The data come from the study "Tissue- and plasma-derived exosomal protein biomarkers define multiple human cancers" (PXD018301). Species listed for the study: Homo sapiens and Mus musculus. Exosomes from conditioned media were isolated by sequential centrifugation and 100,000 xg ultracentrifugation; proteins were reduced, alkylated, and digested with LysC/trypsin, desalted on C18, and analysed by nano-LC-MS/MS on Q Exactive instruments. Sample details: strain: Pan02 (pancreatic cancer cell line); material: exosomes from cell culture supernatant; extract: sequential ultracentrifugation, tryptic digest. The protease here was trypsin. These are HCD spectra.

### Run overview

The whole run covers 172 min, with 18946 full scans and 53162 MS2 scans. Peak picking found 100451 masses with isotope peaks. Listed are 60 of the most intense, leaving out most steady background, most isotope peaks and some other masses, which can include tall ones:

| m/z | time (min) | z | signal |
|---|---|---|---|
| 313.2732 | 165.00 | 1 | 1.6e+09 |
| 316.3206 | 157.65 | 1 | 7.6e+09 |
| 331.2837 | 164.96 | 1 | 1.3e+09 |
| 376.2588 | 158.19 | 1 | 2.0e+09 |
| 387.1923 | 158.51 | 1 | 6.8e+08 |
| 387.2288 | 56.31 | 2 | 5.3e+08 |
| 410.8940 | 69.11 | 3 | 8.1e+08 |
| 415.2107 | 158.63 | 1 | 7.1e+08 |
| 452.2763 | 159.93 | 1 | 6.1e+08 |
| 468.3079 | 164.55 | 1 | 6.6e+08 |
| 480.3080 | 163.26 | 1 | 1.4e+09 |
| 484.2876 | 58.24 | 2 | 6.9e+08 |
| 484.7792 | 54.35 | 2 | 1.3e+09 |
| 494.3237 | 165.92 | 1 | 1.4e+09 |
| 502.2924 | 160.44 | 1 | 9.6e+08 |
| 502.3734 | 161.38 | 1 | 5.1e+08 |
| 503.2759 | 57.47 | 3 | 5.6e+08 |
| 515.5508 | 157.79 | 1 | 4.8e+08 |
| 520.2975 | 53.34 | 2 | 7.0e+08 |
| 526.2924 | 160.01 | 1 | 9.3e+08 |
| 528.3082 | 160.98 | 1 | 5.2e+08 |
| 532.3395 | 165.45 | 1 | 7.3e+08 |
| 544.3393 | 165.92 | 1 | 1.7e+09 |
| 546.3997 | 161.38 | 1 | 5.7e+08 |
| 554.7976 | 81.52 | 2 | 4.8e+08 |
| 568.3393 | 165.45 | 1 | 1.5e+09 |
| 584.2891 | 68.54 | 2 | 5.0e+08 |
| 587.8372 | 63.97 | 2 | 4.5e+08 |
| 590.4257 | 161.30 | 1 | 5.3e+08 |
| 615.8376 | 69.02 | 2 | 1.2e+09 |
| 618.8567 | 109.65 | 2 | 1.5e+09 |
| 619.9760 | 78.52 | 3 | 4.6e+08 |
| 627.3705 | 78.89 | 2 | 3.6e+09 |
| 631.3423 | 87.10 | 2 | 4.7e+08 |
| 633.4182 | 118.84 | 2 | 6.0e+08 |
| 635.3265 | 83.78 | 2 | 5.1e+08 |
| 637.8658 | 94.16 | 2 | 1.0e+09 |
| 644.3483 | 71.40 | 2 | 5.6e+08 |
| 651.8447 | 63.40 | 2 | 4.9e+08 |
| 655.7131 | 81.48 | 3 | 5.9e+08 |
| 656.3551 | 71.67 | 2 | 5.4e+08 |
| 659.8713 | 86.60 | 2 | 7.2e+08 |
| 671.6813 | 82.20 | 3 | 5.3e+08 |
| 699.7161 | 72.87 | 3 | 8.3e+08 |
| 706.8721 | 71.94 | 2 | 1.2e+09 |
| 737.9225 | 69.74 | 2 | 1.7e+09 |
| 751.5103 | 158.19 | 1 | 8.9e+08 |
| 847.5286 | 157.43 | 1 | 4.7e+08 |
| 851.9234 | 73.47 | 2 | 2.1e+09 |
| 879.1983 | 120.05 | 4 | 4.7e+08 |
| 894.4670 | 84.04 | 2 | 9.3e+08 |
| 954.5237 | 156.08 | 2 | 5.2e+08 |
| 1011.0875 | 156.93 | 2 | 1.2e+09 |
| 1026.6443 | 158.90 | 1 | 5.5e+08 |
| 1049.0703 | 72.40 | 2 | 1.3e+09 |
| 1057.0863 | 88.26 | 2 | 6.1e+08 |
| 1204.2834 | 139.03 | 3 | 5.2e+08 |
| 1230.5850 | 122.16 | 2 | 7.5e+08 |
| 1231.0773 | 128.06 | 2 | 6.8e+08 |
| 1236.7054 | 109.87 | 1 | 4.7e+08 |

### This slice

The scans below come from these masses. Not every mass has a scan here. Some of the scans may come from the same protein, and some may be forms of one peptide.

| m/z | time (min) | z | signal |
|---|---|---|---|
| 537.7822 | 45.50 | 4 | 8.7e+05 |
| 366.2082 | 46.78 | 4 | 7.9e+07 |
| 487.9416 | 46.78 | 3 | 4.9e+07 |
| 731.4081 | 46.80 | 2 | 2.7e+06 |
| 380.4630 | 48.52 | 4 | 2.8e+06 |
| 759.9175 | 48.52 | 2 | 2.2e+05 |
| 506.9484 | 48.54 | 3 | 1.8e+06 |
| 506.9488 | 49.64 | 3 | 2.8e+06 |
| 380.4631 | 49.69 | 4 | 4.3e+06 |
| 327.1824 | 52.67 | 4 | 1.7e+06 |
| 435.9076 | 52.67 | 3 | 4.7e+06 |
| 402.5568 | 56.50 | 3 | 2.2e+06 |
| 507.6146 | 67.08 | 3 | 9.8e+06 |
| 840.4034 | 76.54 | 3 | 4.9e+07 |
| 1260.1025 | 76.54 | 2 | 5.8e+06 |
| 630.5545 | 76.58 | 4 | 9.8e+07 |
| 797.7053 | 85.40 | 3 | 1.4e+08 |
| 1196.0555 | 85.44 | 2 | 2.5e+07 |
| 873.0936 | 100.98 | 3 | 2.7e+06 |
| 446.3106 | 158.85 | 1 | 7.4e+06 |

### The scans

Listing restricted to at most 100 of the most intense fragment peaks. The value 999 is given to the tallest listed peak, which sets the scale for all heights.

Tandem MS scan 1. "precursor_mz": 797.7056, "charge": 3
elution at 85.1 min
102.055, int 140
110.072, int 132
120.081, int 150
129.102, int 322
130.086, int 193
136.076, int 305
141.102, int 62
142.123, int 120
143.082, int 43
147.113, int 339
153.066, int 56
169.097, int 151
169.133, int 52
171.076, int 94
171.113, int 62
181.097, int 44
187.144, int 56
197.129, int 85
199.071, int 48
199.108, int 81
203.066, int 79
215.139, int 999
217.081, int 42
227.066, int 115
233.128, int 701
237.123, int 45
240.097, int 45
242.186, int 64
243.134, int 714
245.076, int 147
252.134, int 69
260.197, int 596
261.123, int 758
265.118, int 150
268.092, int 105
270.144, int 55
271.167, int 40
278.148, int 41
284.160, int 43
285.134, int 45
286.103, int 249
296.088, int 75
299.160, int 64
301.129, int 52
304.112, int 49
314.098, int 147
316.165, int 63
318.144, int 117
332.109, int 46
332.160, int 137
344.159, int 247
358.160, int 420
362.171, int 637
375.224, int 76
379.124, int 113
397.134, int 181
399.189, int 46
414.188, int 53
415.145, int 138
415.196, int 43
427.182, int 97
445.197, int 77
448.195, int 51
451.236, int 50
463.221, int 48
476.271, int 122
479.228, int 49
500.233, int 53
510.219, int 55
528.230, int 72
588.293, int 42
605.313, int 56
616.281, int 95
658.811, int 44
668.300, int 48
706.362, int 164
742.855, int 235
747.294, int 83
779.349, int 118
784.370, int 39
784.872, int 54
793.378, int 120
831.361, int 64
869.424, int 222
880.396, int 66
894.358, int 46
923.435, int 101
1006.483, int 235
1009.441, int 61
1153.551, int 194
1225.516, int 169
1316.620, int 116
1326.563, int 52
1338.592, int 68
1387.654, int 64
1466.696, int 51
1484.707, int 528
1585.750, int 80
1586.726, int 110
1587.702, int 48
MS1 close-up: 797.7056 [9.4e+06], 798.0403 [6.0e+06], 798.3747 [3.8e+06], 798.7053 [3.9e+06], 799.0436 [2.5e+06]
Best match: IEDSTPYTPAYFHYTETDLK
Confidence: 0.99
Source protein: Gag-Pol polyprotein (A0A240FAT1)
Peak annotations: 147.113 is y1, 260.197 is y2, 375.224 is y3, 476.271 is y4, 605.313 is y5, 706.362 is y6, 869.424 is y7, 1006.483 is y8, 1153.551 is y9, 1316.620 is y10, 658.811 is y10++, 1387.654 is y11, 1484.707 is y12, 742.855 is y12++, 1585.750 is y13, 793.378 is y13++, 923.435 is y15++, 243.134 is b2, 358.160 is b3, 445.197 is b4, 129.102 is y1-H2O, 130.086 is y1-NH3, 242.186 is y2-H2O, 1466.696 is y12-H2O, 784.370 is y13-H2O++, 784.872 is y13-NH3++, 427.182 is b4-H2O, 528.230 is b5-H2O, 215.139 is a2, 141.102 is PA-CO internal, 169.097 is PA internal, 171.113 is TP-CO internal, 181.097 is TP-H2O internal, 199.071 is TD-H2O internal, 199.108 is TP internal, 203.066 is DS internal, 217.081 is TD internal, 227.066 is ED-H2O internal, 233.128 is PY-CO internal, 237.123 is YT-CO internal, 245.076 is ED internal, 252.134 is TPA-H2O internal, 261.123 is PY internal, 265.118 is YT internal, 270.144 is TPA internal, 285.134 is FH internal, 286.103 is DST-H2O internal, 301.129 is HY internal, 304.112 is DST internal, 314.098 is EDS-H2O internal, 332.109 is EDS internal, 332.160 is PAY internal, 344.159 is TPY-H2O internal, 362.171 is TPY internal, 448.195 is YFH internal, 463.221 is TPYT internal, 479.228 is PAYF internal, 779.349 is PAYFHY internal, 102.055 is immonium E, 110.072 is immonium H, 120.081 is immonium F, 136.076 is immonium Y

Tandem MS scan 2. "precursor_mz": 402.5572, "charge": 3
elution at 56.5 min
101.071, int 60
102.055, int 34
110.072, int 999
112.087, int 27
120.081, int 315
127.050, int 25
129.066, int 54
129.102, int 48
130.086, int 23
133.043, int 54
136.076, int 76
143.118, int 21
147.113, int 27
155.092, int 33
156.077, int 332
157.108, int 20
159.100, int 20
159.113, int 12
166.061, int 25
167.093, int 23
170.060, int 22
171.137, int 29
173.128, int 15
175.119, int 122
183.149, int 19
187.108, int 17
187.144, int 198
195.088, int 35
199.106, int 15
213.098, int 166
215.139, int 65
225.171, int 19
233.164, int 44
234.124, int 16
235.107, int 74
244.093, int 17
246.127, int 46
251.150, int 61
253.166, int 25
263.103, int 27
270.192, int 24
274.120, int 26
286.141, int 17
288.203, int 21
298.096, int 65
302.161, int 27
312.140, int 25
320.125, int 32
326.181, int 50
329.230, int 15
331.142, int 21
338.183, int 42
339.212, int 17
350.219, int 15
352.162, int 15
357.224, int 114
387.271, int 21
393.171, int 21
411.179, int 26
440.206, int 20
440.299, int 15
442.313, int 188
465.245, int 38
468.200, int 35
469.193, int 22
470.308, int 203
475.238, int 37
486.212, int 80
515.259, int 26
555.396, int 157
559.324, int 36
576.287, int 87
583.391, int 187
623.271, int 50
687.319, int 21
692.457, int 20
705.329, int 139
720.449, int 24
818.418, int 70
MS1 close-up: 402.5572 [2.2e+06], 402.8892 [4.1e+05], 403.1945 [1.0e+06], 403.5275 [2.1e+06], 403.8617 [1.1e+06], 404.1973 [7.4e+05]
Best match: RLSIIHC(+57.02)LGH
Confidence: 0.99
Source protein: Gag-Pol polyprotein (A0A240FAT1)
Peak annotations: 156.077 is y1, 213.098 is y2, 326.181 is y3, 486.212 is y4, 623.271 is y5, 312.140 is y5++, 270.192 is b2, 357.224 is b3, 470.308 is b4, 583.391 is b5, 720.449 is b6, 195.088 is y2-H2O, 468.200 is y4-H2O, 253.166 is b2-NH3, 339.212 is b3-H2O, 329.230 is a3, 442.313 is a4, 555.396 is a5, 692.457 is a6, 246.127 is C(+57.02)L-CO internal, 251.150 is IH internal, 274.120 is C(+57.02)L internal, 298.096 is HC(+57.02) internal, 331.142 is C(+57.02)LG internal, 411.179 is IHC(+57.02) internal, 110.072 is immonium H, 112.087 is immonium R-NH3, 133.043 is immonium C(cam)

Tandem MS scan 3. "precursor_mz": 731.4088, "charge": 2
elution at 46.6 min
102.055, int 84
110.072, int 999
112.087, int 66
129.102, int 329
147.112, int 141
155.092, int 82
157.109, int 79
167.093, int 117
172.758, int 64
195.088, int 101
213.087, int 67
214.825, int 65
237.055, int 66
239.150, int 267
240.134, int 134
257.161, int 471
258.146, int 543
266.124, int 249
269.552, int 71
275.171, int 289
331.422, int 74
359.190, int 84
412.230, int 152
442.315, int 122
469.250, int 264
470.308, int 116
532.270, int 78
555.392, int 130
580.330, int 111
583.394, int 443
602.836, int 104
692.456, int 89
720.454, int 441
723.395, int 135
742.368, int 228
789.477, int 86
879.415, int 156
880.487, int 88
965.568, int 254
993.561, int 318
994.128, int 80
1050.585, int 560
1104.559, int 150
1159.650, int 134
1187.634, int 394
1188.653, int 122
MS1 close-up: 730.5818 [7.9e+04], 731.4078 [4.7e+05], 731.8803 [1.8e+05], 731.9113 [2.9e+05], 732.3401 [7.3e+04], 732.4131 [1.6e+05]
Compared with scan 2, this peptide measures about 256.15 Da heavier. Recurring here: that scan's b4, b5 and b6. Moved by the same mass: scan 2's y1 to 412.230 (y3 here), y2 to 469.250 (y4 here), y4 to 742.368 (y6 here), y5 to 879.415 (y7 here).
Best match: RLSIIHC(+57.02)LGHQK
Confidence: 0.99
Source protein: Gag-Pol polyprotein (A0A240FAT1)
Peak annotations: 147.112 is y1, 275.171 is y2, 412.230 is y3, 469.250 is y4, 742.368 is y6, 879.415 is y7, 470.308 is b4, 583.394 is b5, 720.454 is b6, 880.487 is b7, 993.561 is b8, 1050.585 is b9, 1187.634 is b10, 129.102 is y1-H2O, 257.161 is y2-H2O, 258.146 is y2-NH3, 442.315 is a4, 692.456 is a6, 965.568 is a8, 1159.650 is a10, 167.093 is GH-CO internal, 195.088 is GH internal, 266.124 is HQ internal, 110.072 is immonium H, 112.087 is immonium R-NH3

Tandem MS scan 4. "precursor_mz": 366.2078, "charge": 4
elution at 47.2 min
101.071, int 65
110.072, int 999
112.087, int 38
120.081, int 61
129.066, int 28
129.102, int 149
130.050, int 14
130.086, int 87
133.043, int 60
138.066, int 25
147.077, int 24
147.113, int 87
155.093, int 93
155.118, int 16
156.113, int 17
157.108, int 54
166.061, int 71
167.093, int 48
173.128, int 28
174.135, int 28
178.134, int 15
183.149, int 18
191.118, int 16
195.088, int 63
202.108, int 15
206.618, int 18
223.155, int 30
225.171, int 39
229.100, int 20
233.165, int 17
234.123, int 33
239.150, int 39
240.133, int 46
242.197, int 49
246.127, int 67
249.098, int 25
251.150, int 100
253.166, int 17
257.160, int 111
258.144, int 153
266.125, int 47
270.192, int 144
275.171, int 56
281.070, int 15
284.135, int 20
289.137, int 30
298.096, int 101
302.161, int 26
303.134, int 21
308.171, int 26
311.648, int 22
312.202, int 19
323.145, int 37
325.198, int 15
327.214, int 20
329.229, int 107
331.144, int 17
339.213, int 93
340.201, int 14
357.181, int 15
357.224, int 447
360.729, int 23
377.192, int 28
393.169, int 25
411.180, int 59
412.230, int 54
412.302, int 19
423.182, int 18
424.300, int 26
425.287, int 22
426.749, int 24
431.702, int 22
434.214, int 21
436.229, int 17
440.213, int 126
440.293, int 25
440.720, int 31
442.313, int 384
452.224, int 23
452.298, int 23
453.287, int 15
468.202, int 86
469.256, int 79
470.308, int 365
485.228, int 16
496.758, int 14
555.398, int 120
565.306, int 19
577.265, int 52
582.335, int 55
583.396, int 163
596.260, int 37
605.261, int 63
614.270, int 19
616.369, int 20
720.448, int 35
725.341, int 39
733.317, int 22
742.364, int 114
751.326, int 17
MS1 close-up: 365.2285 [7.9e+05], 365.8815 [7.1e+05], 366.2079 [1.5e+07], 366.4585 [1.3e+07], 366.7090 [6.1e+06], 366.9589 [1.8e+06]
The same neutral mass as scan 3, in a different charge state. Recurring here: that scan's b4, b5, b6, y1, y2, y3, y4 and y6.
Best match: RLSIIHC(+57.02)LGHQK
Confidence: 0.99
Source protein: Gag-Pol polyprotein (A0A240FAT1)
Peak annotations: 147.113 is y1, 275.171 is y2, 412.230 is y3, 206.618 is y3++, 469.256 is y4, 582.335 is y5, 742.364 is y6, 440.213 is y7++, 496.758 is y8++, 270.192 is b2, 357.224 is b3, 470.308 is b4, 583.396 is b5, 720.448 is b6, 360.729 is b6++, 129.102 is y1-H2O, 130.086 is y1-NH3, 257.160 is y2-H2O, 258.144 is y2-NH3, 452.224 is y4-NH3, 565.306 is y5-NH3, 725.341 is y6-NH3, 431.702 is y7-NH3++, 253.166 is b2-NH3, 339.213 is b3-H2O, 340.201 is b3-NH3, 452.298 is b4-H2O, 453.287 is b4-NH3, 242.197 is a2, 329.229 is a3, 442.313 is a4, 555.398 is a5, 167.093 is GH-CO internal, 195.088 is GH internal, 223.155 is IH-CO internal, 251.150 is IH internal, 266.125 is HQ internal, 298.096 is HC(+57.02) internal, 308.171 is LGH internal, 323.145 is GHQ internal, 331.144 is C(+57.02)LG internal, 411.180 is IHC(+57.02) internal, 436.229 is LGHQ internal, 468.202 is HC(+57.02)LG internal, 101.071 is immonium Q, 110.072 is immonium H, 112.087 is immonium R-NH3, 133.043 is immonium C(cam)

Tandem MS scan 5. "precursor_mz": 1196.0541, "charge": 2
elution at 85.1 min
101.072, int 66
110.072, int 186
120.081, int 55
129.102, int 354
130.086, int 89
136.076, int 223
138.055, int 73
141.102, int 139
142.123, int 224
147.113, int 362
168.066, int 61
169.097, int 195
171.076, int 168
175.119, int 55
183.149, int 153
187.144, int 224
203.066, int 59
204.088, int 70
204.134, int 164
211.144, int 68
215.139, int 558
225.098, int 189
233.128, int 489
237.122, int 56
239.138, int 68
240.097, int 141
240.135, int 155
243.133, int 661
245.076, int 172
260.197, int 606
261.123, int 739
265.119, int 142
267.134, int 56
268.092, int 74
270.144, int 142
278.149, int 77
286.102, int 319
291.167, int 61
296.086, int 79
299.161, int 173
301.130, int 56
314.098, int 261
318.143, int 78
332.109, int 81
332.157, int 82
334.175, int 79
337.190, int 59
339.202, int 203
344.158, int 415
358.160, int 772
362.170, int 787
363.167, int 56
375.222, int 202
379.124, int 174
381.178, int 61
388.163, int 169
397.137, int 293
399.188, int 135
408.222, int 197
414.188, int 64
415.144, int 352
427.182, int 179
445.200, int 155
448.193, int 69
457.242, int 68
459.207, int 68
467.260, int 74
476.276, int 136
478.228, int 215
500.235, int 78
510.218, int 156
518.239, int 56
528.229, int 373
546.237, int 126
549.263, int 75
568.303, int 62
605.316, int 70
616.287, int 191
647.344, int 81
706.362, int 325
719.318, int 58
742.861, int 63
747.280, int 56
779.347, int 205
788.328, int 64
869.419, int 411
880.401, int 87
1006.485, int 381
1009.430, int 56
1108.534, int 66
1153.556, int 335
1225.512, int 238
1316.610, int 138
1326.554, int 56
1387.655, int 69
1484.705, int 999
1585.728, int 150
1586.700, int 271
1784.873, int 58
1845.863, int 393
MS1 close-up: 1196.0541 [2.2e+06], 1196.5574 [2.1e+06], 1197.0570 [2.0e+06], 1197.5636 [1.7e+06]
The same neutral mass as scan 1, at another charge and at about the same time. Shared peaks include scan 1's y7, y8, y9, y10, y11, y12, y12++ and y13.
Best match: IEDSTPYTPAYFHYTETDLK
Confidence: 0.99
Source protein: Gag-Pol polyprotein (A0A240FAT1)
Peak annotations: 147.113 is y1, 260.197 is y2, 375.222 is y3, 476.276 is y4, 605.316 is y5, 706.362 is y6, 869.419 is y7, 1006.485 is y8, 1153.556 is y9, 1316.610 is y10, 1387.655 is y11, 1484.705 is y12, 742.861 is y12++, 1585.728 is y13, 1845.863 is y15, 243.133 is b2, 358.160 is b3, 445.200 is b4, 546.237 is b5, 129.102 is y1-H2O, 130.086 is y1-NH3, 427.182 is b4-H2O, 528.229 is b5-H2O, 215.139 is a2, 141.102 is PA-CO internal, 169.097 is PA internal, 203.066 is DS internal, 233.128 is PY-CO internal, 237.122 is YT-CO internal, 245.076 is ED internal, 261.123 is PY internal, 265.119 is YT internal, 270.144 is TPA internal, 301.130 is HY internal, 314.098 is EDS-H2O internal, 332.109 is EDS internal, 344.158 is TPY-H2O internal, 362.170 is TPY internal, 459.207 is ETDL internal, 616.287 is PAYFH internal, 779.347 is PAYFHY internal, 110.072 is immonium H, 120.081 is immonium F, 136.076 is immonium Y

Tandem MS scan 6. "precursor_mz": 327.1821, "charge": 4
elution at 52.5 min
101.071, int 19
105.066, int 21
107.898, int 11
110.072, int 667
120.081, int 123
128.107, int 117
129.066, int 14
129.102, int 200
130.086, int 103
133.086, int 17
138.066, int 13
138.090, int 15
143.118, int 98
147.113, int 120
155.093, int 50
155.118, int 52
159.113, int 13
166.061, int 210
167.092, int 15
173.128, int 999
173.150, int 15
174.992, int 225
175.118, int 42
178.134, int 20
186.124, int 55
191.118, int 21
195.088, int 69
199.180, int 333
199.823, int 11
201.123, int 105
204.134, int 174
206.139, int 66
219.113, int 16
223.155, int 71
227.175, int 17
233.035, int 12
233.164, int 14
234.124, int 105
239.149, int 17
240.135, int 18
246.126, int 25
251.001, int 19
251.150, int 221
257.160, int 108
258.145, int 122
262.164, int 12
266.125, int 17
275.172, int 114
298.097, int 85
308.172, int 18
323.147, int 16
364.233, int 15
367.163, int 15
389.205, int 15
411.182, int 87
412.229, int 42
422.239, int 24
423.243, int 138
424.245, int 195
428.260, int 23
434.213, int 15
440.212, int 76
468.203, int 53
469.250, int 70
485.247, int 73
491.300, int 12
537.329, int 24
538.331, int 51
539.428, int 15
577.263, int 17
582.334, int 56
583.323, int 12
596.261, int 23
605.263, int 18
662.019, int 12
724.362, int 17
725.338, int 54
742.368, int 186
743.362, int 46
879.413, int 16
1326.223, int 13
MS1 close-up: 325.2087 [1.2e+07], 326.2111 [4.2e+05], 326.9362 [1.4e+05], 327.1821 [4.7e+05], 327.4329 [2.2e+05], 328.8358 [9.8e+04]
Against scan 4, the neutral mass is about 156.10 Da lighter. Recurring here: that scan's y1, y2, y3, y4, y5, y6 and y7++. Moved by the same mass: that scan's b3 to 201.123 (b2 here).
Best match: LSIIHC(+57.02)LGHQK
Confidence: 0.99
Source protein: Gag-Pol polyprotein (A0A240FAT1)
Peak annotations: 147.113 is y1, 275.172 is y2, 138.090 is y2++, 412.229 is y3, 469.250 is y4, 582.334 is y5, 742.368 is y6, 879.413 is y7, 440.212 is y7++, 201.123 is b2, 129.102 is y1-H2O, 130.086 is y1-NH3, 257.160 is y2-H2O, 258.145 is y2-NH3, 725.338 is y6-NH3, 173.128 is a2, 167.092 is GH-CO internal, 195.088 is GH internal, 199.180 is II-CO internal, 223.155 is IH-CO internal, 227.175 is II internal, 251.150 is IH internal, 266.125 is HQ internal, 298.097 is HC(+57.02) internal, 308.172 is LGH internal, 323.147 is GHQ internal, 364.233 is IIH internal, 411.182 is IHC(+57.02) internal, 468.203 is HC(+57.02)LG internal, 101.071 is immonium Q, 110.072 is immonium H

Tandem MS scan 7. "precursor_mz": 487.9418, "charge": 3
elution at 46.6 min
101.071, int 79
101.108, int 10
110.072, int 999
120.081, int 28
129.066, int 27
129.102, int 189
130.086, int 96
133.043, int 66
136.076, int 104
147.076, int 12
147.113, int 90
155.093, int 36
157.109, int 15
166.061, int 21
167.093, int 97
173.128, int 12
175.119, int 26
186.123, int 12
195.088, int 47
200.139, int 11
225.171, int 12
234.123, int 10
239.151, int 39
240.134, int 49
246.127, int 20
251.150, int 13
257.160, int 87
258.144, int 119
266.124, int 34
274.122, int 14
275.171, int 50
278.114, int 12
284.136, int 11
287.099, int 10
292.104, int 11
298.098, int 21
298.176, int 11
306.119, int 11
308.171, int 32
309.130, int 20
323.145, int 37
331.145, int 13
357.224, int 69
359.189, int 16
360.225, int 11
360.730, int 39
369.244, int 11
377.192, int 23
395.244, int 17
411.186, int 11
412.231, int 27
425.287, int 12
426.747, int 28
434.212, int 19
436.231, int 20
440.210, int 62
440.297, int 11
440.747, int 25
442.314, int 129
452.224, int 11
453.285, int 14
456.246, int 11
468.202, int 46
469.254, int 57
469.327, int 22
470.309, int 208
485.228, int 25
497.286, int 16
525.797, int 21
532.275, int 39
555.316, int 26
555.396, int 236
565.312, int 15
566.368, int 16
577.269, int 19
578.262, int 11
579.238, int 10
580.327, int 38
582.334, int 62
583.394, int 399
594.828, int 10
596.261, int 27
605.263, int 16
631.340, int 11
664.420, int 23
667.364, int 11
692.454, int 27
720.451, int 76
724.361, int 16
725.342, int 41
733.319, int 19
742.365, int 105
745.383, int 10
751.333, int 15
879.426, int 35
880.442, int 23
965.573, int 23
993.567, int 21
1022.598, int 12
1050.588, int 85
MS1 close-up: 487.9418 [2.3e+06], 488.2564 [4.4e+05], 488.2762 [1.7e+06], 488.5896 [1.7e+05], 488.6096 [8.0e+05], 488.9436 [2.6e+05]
Same neutral mass as scan 3, at another charge and at about the same time. Recurring here: scan 3's b8, b9, y1, y2, y3, y4, y6 and y7.
Best match: RLSIIHC(+57.02)LGHQK
Confidence: 0.99
Source protein: Gag-Pol polyprotein (A0A240FAT1)
Peak annotations: 147.113 is y1, 275.171 is y2, 412.231 is y3, 469.254 is y4, 582.334 is y5, 742.365 is y6, 879.426 is y7, 357.224 is b3, 470.309 is b4, 583.394 is b5, 720.451 is b6, 360.730 is b6++, 440.747 is b7++, 993.567 is b8, 497.286 is b8++, 1050.588 is b9, 525.797 is b9++, 129.102 is y1-H2O, 130.086 is y1-NH3, 257.160 is y2-H2O, 258.144 is y2-NH3, 452.224 is y4-NH3, 565.312 is y5-NH3, 725.342 is y6-NH3, 453.285 is b4-NH3, 566.368 is b5-NH3, 442.314 is a4, 555.396 is a5, 692.454 is a6, 965.573 is a8, 1022.598 is a9, 167.093 is GH-CO internal, 195.088 is GH internal, 246.127 is C(+57.02)L-CO internal, 251.150 is IH internal, 266.124 is HQ internal, 274.122 is C(+57.02)L internal, 298.098 is HC(+57.02) internal, 308.171 is LGH internal, 323.145 is GHQ internal, 331.145 is C(+57.02)LG internal, 436.231 is LGHQ internal, 468.202 is HC(+57.02)LG internal, 101.071 is immonium Q, 101.108 is immonium K, 110.072 is immonium H, 133.043 is immonium C(cam)

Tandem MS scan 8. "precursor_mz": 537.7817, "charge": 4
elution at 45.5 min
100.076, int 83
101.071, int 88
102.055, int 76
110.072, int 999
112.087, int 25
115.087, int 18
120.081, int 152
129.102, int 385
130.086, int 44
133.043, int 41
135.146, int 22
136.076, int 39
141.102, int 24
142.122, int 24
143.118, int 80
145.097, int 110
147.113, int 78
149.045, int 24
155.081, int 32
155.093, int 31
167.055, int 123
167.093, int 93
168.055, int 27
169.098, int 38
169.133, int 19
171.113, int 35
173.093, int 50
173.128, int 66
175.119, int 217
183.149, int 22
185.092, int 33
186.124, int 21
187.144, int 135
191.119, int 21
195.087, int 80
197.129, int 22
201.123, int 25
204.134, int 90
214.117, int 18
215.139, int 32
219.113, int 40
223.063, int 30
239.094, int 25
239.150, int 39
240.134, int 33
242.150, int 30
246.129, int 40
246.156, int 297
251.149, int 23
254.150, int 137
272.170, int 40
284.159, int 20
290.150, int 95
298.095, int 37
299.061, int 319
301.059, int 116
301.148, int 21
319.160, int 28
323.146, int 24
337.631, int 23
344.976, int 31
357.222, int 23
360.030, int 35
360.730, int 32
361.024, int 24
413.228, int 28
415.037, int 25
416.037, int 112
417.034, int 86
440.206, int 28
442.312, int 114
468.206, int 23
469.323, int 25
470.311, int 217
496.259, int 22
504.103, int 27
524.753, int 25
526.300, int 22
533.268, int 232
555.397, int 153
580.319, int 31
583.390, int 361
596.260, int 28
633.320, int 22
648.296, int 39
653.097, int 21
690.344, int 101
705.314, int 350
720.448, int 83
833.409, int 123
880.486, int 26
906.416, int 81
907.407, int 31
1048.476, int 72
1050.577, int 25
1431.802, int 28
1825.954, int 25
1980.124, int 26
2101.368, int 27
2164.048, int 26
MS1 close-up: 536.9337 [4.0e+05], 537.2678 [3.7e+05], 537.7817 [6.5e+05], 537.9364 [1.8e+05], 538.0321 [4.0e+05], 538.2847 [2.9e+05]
Against scan 7, this peptide measures about 686.29 Da heavier. The peaks in common include that scan's b3, b4, b5, b6, b6++ and b9. Shifted by that mass: that scan's y1 to 833.409 (y8 here).
Best match: RLSIIHC(+57.02)LGHQKGDSAEAR
Confidence: 0.99
Source protein: Gag-Pol polyprotein (A0A240FAT1)
Peak annotations: 175.119 is y1, 246.156 is y2, 533.268 is y5, 648.296 is y6, 705.314 is y7, 833.409 is y8, 357.222 is b3, 470.311 is b4, 583.390 is b5, 720.448 is b6, 360.730 is b6++, 880.486 is b7, 1050.577 is b9, 442.312 is a4, 555.397 is a5, 301.148 is KGD internal, 323.146 is GHQ internal, 101.071 is immonium Q, 102.055 is immonium E, 110.072 is immonium H, 112.087 is immonium R-NH3, 133.043 is immonium C(cam)

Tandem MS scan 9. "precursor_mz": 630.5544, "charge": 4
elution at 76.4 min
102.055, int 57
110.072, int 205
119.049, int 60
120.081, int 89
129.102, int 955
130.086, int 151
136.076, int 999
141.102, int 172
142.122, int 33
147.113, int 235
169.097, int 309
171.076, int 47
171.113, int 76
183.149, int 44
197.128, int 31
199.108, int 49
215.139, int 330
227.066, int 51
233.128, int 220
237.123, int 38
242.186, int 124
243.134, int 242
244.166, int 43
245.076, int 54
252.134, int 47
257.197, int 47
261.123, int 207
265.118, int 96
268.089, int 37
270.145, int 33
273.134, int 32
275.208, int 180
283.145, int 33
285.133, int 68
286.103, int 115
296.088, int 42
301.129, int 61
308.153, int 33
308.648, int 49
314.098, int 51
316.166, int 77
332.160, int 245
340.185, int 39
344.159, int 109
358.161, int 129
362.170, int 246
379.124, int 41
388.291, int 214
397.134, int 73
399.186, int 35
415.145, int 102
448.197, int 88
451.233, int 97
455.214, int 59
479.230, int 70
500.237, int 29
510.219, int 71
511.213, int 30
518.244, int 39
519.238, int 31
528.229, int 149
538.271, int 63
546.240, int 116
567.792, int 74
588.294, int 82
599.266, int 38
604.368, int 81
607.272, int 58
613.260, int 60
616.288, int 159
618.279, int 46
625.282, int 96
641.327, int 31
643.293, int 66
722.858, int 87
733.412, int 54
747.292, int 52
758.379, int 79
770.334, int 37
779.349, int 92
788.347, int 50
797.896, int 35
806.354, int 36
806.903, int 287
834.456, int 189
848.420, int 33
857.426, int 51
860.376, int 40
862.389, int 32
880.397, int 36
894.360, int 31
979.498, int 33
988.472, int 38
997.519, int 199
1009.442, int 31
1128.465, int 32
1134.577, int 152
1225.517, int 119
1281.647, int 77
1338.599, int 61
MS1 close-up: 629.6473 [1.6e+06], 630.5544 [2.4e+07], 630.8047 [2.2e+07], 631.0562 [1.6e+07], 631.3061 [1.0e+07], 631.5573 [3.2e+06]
Compared with scan 1, this peptide measures about 128.09 Da heavier. The peaks in common include that scan's b2, b3 and y1. Shifted by that mass: scan 1's y2 to 388.291 (y3 here), y4 to 604.368 (y5 here), y5 to 733.412 (y6 here), y6 to 834.456 (y7 here), y7 to 997.519 (y8 here).
Best match: IEDSTPYTPAYFHYTETDLKK
Confidence: 0.99
Source protein: Gag-Pol polyprotein (A0A240FAT1)
Peak annotations: 147.113 is y1, 275.208 is y2, 388.291 is y3, 604.368 is y5, 733.412 is y6, 834.456 is y7, 997.519 is y8, 1134.577 is y9, 567.792 is y9++, 1281.647 is y10, 641.327 is y10++, 722.858 is y11++, 758.379 is y12++, 806.903 is y13++, 538.271 is y13+++, 857.426 is y14++, 243.134 is b2, 358.161 is b3, 546.240 is b5, 643.293 is b6, 806.354 is b7, 129.102 is y1-H2O, 130.086 is y1-NH3, 257.197 is y2-H2O, 797.896 is y13-H2O++, 848.420 is y14-H2O++, 528.229 is b5-H2O, 625.282 is b6-H2O, 788.347 is b7-H2O, 215.139 is a2, 518.244 is a5, 141.102 is PA-CO internal, 169.097 is PA internal, 171.113 is TP-CO internal, 199.108 is TP internal, 227.066 is ED-H2O internal, 233.128 is PY-CO internal, 237.123 is YT-CO internal, 242.186 is LK internal, 245.076 is ED internal, 252.134 is TPA-H2O internal, 261.123 is PY internal, 265.118 is YT internal, 270.145 is TPA internal, 273.134 is HY-CO internal, 285.133 is FH internal, 301.129 is HY internal, 332.160 is PAY internal, 344.159 is TPY-H2O internal, 362.170 is TPY internal, 448.197 is YFH internal, 479.230 is PAYF internal, 519.238 is AYFH internal, 616.288 is PAYFH internal, 779.349 is PAYFHY internal, 102.055 is immonium E, 110.072 is immonium H, 120.081 is immonium F, 136.076 is immonium Y

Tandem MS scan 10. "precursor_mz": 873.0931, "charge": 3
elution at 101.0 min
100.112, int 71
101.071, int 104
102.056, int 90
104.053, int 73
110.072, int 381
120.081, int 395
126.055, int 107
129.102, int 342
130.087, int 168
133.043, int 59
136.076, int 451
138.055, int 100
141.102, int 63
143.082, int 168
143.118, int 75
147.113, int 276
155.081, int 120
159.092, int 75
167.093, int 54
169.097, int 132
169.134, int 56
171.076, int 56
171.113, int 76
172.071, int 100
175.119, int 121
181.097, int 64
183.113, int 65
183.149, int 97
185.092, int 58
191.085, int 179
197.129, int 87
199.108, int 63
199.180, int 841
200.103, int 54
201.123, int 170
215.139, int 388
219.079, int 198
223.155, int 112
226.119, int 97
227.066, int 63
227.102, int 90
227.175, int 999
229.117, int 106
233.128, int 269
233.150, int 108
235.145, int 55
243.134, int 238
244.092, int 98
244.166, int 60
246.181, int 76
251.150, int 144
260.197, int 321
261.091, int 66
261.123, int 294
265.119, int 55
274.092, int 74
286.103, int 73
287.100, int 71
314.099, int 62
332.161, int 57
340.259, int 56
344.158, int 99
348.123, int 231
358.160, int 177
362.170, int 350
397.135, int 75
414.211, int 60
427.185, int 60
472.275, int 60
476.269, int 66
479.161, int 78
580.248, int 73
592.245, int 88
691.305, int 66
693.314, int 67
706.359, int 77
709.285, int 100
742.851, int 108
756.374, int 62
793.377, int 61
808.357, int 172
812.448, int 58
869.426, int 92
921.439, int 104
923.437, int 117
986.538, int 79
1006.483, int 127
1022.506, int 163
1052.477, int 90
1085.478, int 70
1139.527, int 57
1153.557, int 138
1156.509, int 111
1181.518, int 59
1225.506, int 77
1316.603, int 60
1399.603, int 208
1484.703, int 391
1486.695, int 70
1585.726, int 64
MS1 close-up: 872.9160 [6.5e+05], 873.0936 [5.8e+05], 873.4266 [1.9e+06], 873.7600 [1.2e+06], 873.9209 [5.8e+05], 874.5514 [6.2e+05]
Compared with scan 1, this peptide measures about 226.16 Da heavier. The peaks in common include that scan's y7, y8, y9, y10, y12, y12++, y13++ and y15++.
Best match: LLIEDSTPYTPAYFHYTETDLK
Confidence: 0.99
Source protein: Gag-Pol polyprotein (A0A240FAT1)
Peak annotations: 147.113 is y1, 260.197 is y2, 476.269 is y4, 706.359 is y6, 869.426 is y7, 1006.483 is y8, 1153.557 is y9, 1316.603 is y10, 1484.703 is y12, 742.851 is y12++, 793.377 is y13++, 923.437 is y15++, 1139.527 is y19++, 227.175 is b2, 340.259 is b3, 129.102 is y1-H2O, 130.087 is y1-NH3, 199.180 is a2, 332.161 is PAY internal, 344.158 is TPY-H2O internal, 358.160 is IED internal, 362.170 is TPY internal, 102.056 is immonium E, 110.072 is immonium H, 120.081 is immonium F, 136.076 is immonium Y

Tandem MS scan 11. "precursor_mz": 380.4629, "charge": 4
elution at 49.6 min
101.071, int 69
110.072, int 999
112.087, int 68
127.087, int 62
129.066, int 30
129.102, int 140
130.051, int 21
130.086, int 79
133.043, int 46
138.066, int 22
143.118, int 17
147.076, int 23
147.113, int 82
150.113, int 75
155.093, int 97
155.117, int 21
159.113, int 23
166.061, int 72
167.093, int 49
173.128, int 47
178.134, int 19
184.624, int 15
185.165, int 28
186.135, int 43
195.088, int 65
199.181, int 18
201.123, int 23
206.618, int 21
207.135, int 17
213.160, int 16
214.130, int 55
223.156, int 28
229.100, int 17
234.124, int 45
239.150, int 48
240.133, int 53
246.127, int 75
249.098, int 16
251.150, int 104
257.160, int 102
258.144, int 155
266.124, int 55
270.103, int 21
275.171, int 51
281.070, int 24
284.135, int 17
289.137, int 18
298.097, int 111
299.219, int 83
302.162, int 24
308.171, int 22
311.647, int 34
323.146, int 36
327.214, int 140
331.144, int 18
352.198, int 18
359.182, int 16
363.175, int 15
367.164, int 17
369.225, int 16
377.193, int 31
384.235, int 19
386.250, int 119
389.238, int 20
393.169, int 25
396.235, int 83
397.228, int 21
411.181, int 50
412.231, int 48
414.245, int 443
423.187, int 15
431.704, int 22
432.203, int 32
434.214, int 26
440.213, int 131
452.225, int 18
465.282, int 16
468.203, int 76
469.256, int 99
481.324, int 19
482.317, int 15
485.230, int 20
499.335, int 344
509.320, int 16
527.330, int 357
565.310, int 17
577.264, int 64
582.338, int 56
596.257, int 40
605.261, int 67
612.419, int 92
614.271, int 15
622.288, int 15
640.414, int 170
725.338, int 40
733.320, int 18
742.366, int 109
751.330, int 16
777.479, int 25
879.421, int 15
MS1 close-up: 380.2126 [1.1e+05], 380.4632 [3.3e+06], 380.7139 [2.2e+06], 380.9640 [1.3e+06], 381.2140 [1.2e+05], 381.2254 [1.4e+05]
Against scan 7, the neutral mass is about 57.02 Da heavier. The peaks in common include that scan's y1, y2, y3, y4, y5, y6 and y7. Shifted by that mass, divided by the ion's charge: scan 7's b3 to 414.245, b4 to 527.330, b5 to 640.414, b6 to 777.479, b6++ to 389.238.
Best match: (+57.02)-RLSIIHC(+57.02)LGHQK
Confidence: 0.90
Source protein: Gag-Pol polyprotein (A0A240FAT1)
Peak annotations: 147.113 is y1, 275.171 is y2, 412.231 is y3, 206.618 is y3++, 469.256 is y4, 582.338 is y5, 742.366 is y6, 879.421 is y7, 440.213 is y7++, 214.130 is b1, 327.214 is b2, 414.245 is b3, 527.330 is b4, 640.414 is b5, 777.479 is b6, 389.238 is b6++, 129.102 is y1-H2O, 130.086 is y1-NH3, 257.160 is y2-H2O, 258.144 is y2-NH3, 452.225 is y4-NH3, 565.310 is y5-NH3, 725.338 is y6-NH3, 363.175 is y6-NH3++, 431.704 is y7-NH3++, 396.235 is b3-H2O, 509.320 is b4-H2O, 186.135 is a1, 299.219 is a2, 386.250 is a3, 499.335 is a4, 612.419 is a5, 167.093 is GH-CO internal, 173.128 is LS-CO internal, 195.088 is GH internal, 201.123 is LS internal, 223.156 is IH-CO internal, 251.150 is IH internal, 266.124 is HQ internal, 270.103 is HC(+57.02)-CO internal, 298.097 is HC(+57.02) internal, 308.171 is LGH internal, 323.146 is GHQ internal, 331.144 is C(+57.02)LG internal, 411.181 is IHC(+57.02) internal, 468.203 is HC(+57.02)LG internal, 101.071 is immonium Q, 110.072 is immonium H, 112.087 is immonium R-NH3, 133.043 is immonium C(cam)

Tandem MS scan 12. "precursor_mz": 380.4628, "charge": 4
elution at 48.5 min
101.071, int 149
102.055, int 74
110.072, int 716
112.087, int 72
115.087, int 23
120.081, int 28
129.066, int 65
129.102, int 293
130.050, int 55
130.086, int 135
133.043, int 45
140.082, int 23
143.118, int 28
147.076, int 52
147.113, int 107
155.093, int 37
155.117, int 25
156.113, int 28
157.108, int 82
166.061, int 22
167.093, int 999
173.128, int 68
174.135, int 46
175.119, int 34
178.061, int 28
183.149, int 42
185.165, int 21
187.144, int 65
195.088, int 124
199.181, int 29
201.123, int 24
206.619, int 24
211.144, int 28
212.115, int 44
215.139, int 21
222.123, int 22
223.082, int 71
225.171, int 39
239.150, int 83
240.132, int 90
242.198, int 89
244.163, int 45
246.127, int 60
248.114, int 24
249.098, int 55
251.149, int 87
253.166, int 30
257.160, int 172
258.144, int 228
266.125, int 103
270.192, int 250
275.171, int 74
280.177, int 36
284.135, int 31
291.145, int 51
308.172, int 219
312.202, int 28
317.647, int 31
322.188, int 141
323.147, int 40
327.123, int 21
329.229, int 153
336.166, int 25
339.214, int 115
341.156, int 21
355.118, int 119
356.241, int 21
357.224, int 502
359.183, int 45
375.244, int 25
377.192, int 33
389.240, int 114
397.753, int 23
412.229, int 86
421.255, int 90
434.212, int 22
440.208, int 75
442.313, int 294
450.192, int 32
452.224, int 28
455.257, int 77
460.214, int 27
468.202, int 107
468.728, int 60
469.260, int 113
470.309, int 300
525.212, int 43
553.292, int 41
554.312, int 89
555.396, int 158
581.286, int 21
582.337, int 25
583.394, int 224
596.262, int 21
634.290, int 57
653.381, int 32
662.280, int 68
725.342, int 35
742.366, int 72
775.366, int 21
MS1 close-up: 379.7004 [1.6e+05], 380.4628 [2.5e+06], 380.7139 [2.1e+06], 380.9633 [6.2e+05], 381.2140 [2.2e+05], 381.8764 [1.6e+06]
The same precursor as scan 11. A modification may sit on another residue here, which would move the fragments between the two sites. Shared peaks include that scan's b6++, y1, y2, y3, y3++, y5 and y6.
Best match: RLSIIH(+57.02)C(+57.02)LGHQK
Confidence: 0.90
Source protein: Gag-Pol polyprotein (A0A240FAT1)
Peak annotations: 147.113 is y1, 275.171 is y2, 412.229 is y3, 206.619 is y3++, 582.337 is y5, 742.366 is y6, 468.728 is y7++, 270.192 is b2, 357.224 is b3, 470.309 is b4, 583.394 is b5, 389.240 is b6++, 554.312 is b9++, 129.102 is y1-H2O, 130.086 is y1-NH3, 257.160 is y2-H2O, 258.144 is y2-NH3, 452.224 is y4-NH3, 725.342 is y6-NH3, 460.214 is y7-NH3++, 253.166 is b2-NH3, 339.214 is b3-H2O, 242.198 is a2, 329.229 is a3, 442.313 is a4, 555.396 is a5, 308.172 is LGH internal, 323.147 is GHQ internal, 421.255 is IIH(+57.02) internal, 468.202 is IH(+57.02)C(+57.02) internal, 581.286 is IIH(+57.02)C(+57.02) internal, 101.071 is immonium Q, 110.072 is immonium H, 112.087 is immonium R-NH3, 133.043 is immonium C(cam)

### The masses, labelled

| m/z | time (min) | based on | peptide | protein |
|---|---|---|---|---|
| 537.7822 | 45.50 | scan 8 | RLSIIHC(+57.02)LGHQKGDSAEAR | Gag-Pol polyprotein (A0A240FAT1) |
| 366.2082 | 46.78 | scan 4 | RLSIIHC(+57.02)LGHQK | Gag-Pol polyprotein (A0A240FAT1) |
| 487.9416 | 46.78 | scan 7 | RLSIIHC(+57.02)LGHQK | Gag-Pol polyprotein (A0A240FAT1) |
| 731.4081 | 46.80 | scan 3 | RLSIIHC(+57.02)LGHQK | Gag-Pol polyprotein (A0A240FAT1) |
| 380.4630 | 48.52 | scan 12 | RLSIIH(+57.02)C(+57.02)LGHQK | Gag-Pol polyprotein (A0A240FAT1) |
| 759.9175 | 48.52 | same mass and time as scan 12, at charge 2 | RLSIIH(+57.02)C(+57.02)LGHQK | Gag-Pol polyprotein (A0A240FAT1) |
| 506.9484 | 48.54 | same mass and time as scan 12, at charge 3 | RLSIIH(+57.02)C(+57.02)LGHQK | Gag-Pol polyprotein (A0A240FAT1) |
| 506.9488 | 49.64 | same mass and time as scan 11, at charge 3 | (+57.02)-RLSIIHC(+57.02)LGHQK | Gag-Pol polyprotein (A0A240FAT1) |
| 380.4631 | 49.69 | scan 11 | (+57.02)-RLSIIHC(+57.02)LGHQK | Gag-Pol polyprotein (A0A240FAT1) |
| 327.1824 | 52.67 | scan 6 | LSIIHC(+57.02)LGHQK | Gag-Pol polyprotein (A0A240FAT1) |
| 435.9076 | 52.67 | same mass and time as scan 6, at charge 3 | LSIIHC(+57.02)LGHQK | Gag-Pol polyprotein (A0A240FAT1) |
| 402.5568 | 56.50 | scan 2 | RLSIIHC(+57.02)LGH | Gag-Pol polyprotein (A0A240FAT1) |
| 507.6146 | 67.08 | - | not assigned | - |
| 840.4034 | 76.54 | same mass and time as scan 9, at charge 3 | IEDSTPYTPAYFHYTETDLKK | Gag-Pol polyprotein (A0A240FAT1) |
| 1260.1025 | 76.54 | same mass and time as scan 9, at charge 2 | IEDSTPYTPAYFHYTETDLKK | Gag-Pol polyprotein (A0A240FAT1) |
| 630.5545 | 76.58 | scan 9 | IEDSTPYTPAYFHYTETDLKK | Gag-Pol polyprotein (A0A240FAT1) |
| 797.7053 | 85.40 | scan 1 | IEDSTPYTPAYFHYTETDLK | Gag-Pol polyprotein (A0A240FAT1) |
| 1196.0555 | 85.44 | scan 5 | IEDSTPYTPAYFHYTETDLK | Gag-Pol polyprotein (A0A240FAT1) |
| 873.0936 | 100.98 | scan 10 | LLIEDSTPYTPAYFHYTETDLK | Gag-Pol polyprotein (A0A240FAT1) |
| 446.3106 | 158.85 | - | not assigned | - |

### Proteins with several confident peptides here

- Scans 1, 2, 3, 4, 5, 6, 7, 8, 9, 10, 11 and 12: 7 peptides of Gag-Pol polyprotein (A0A240FAT1). These scans cover residues 1287-1305 and 1328-1350 of its 1734 residues.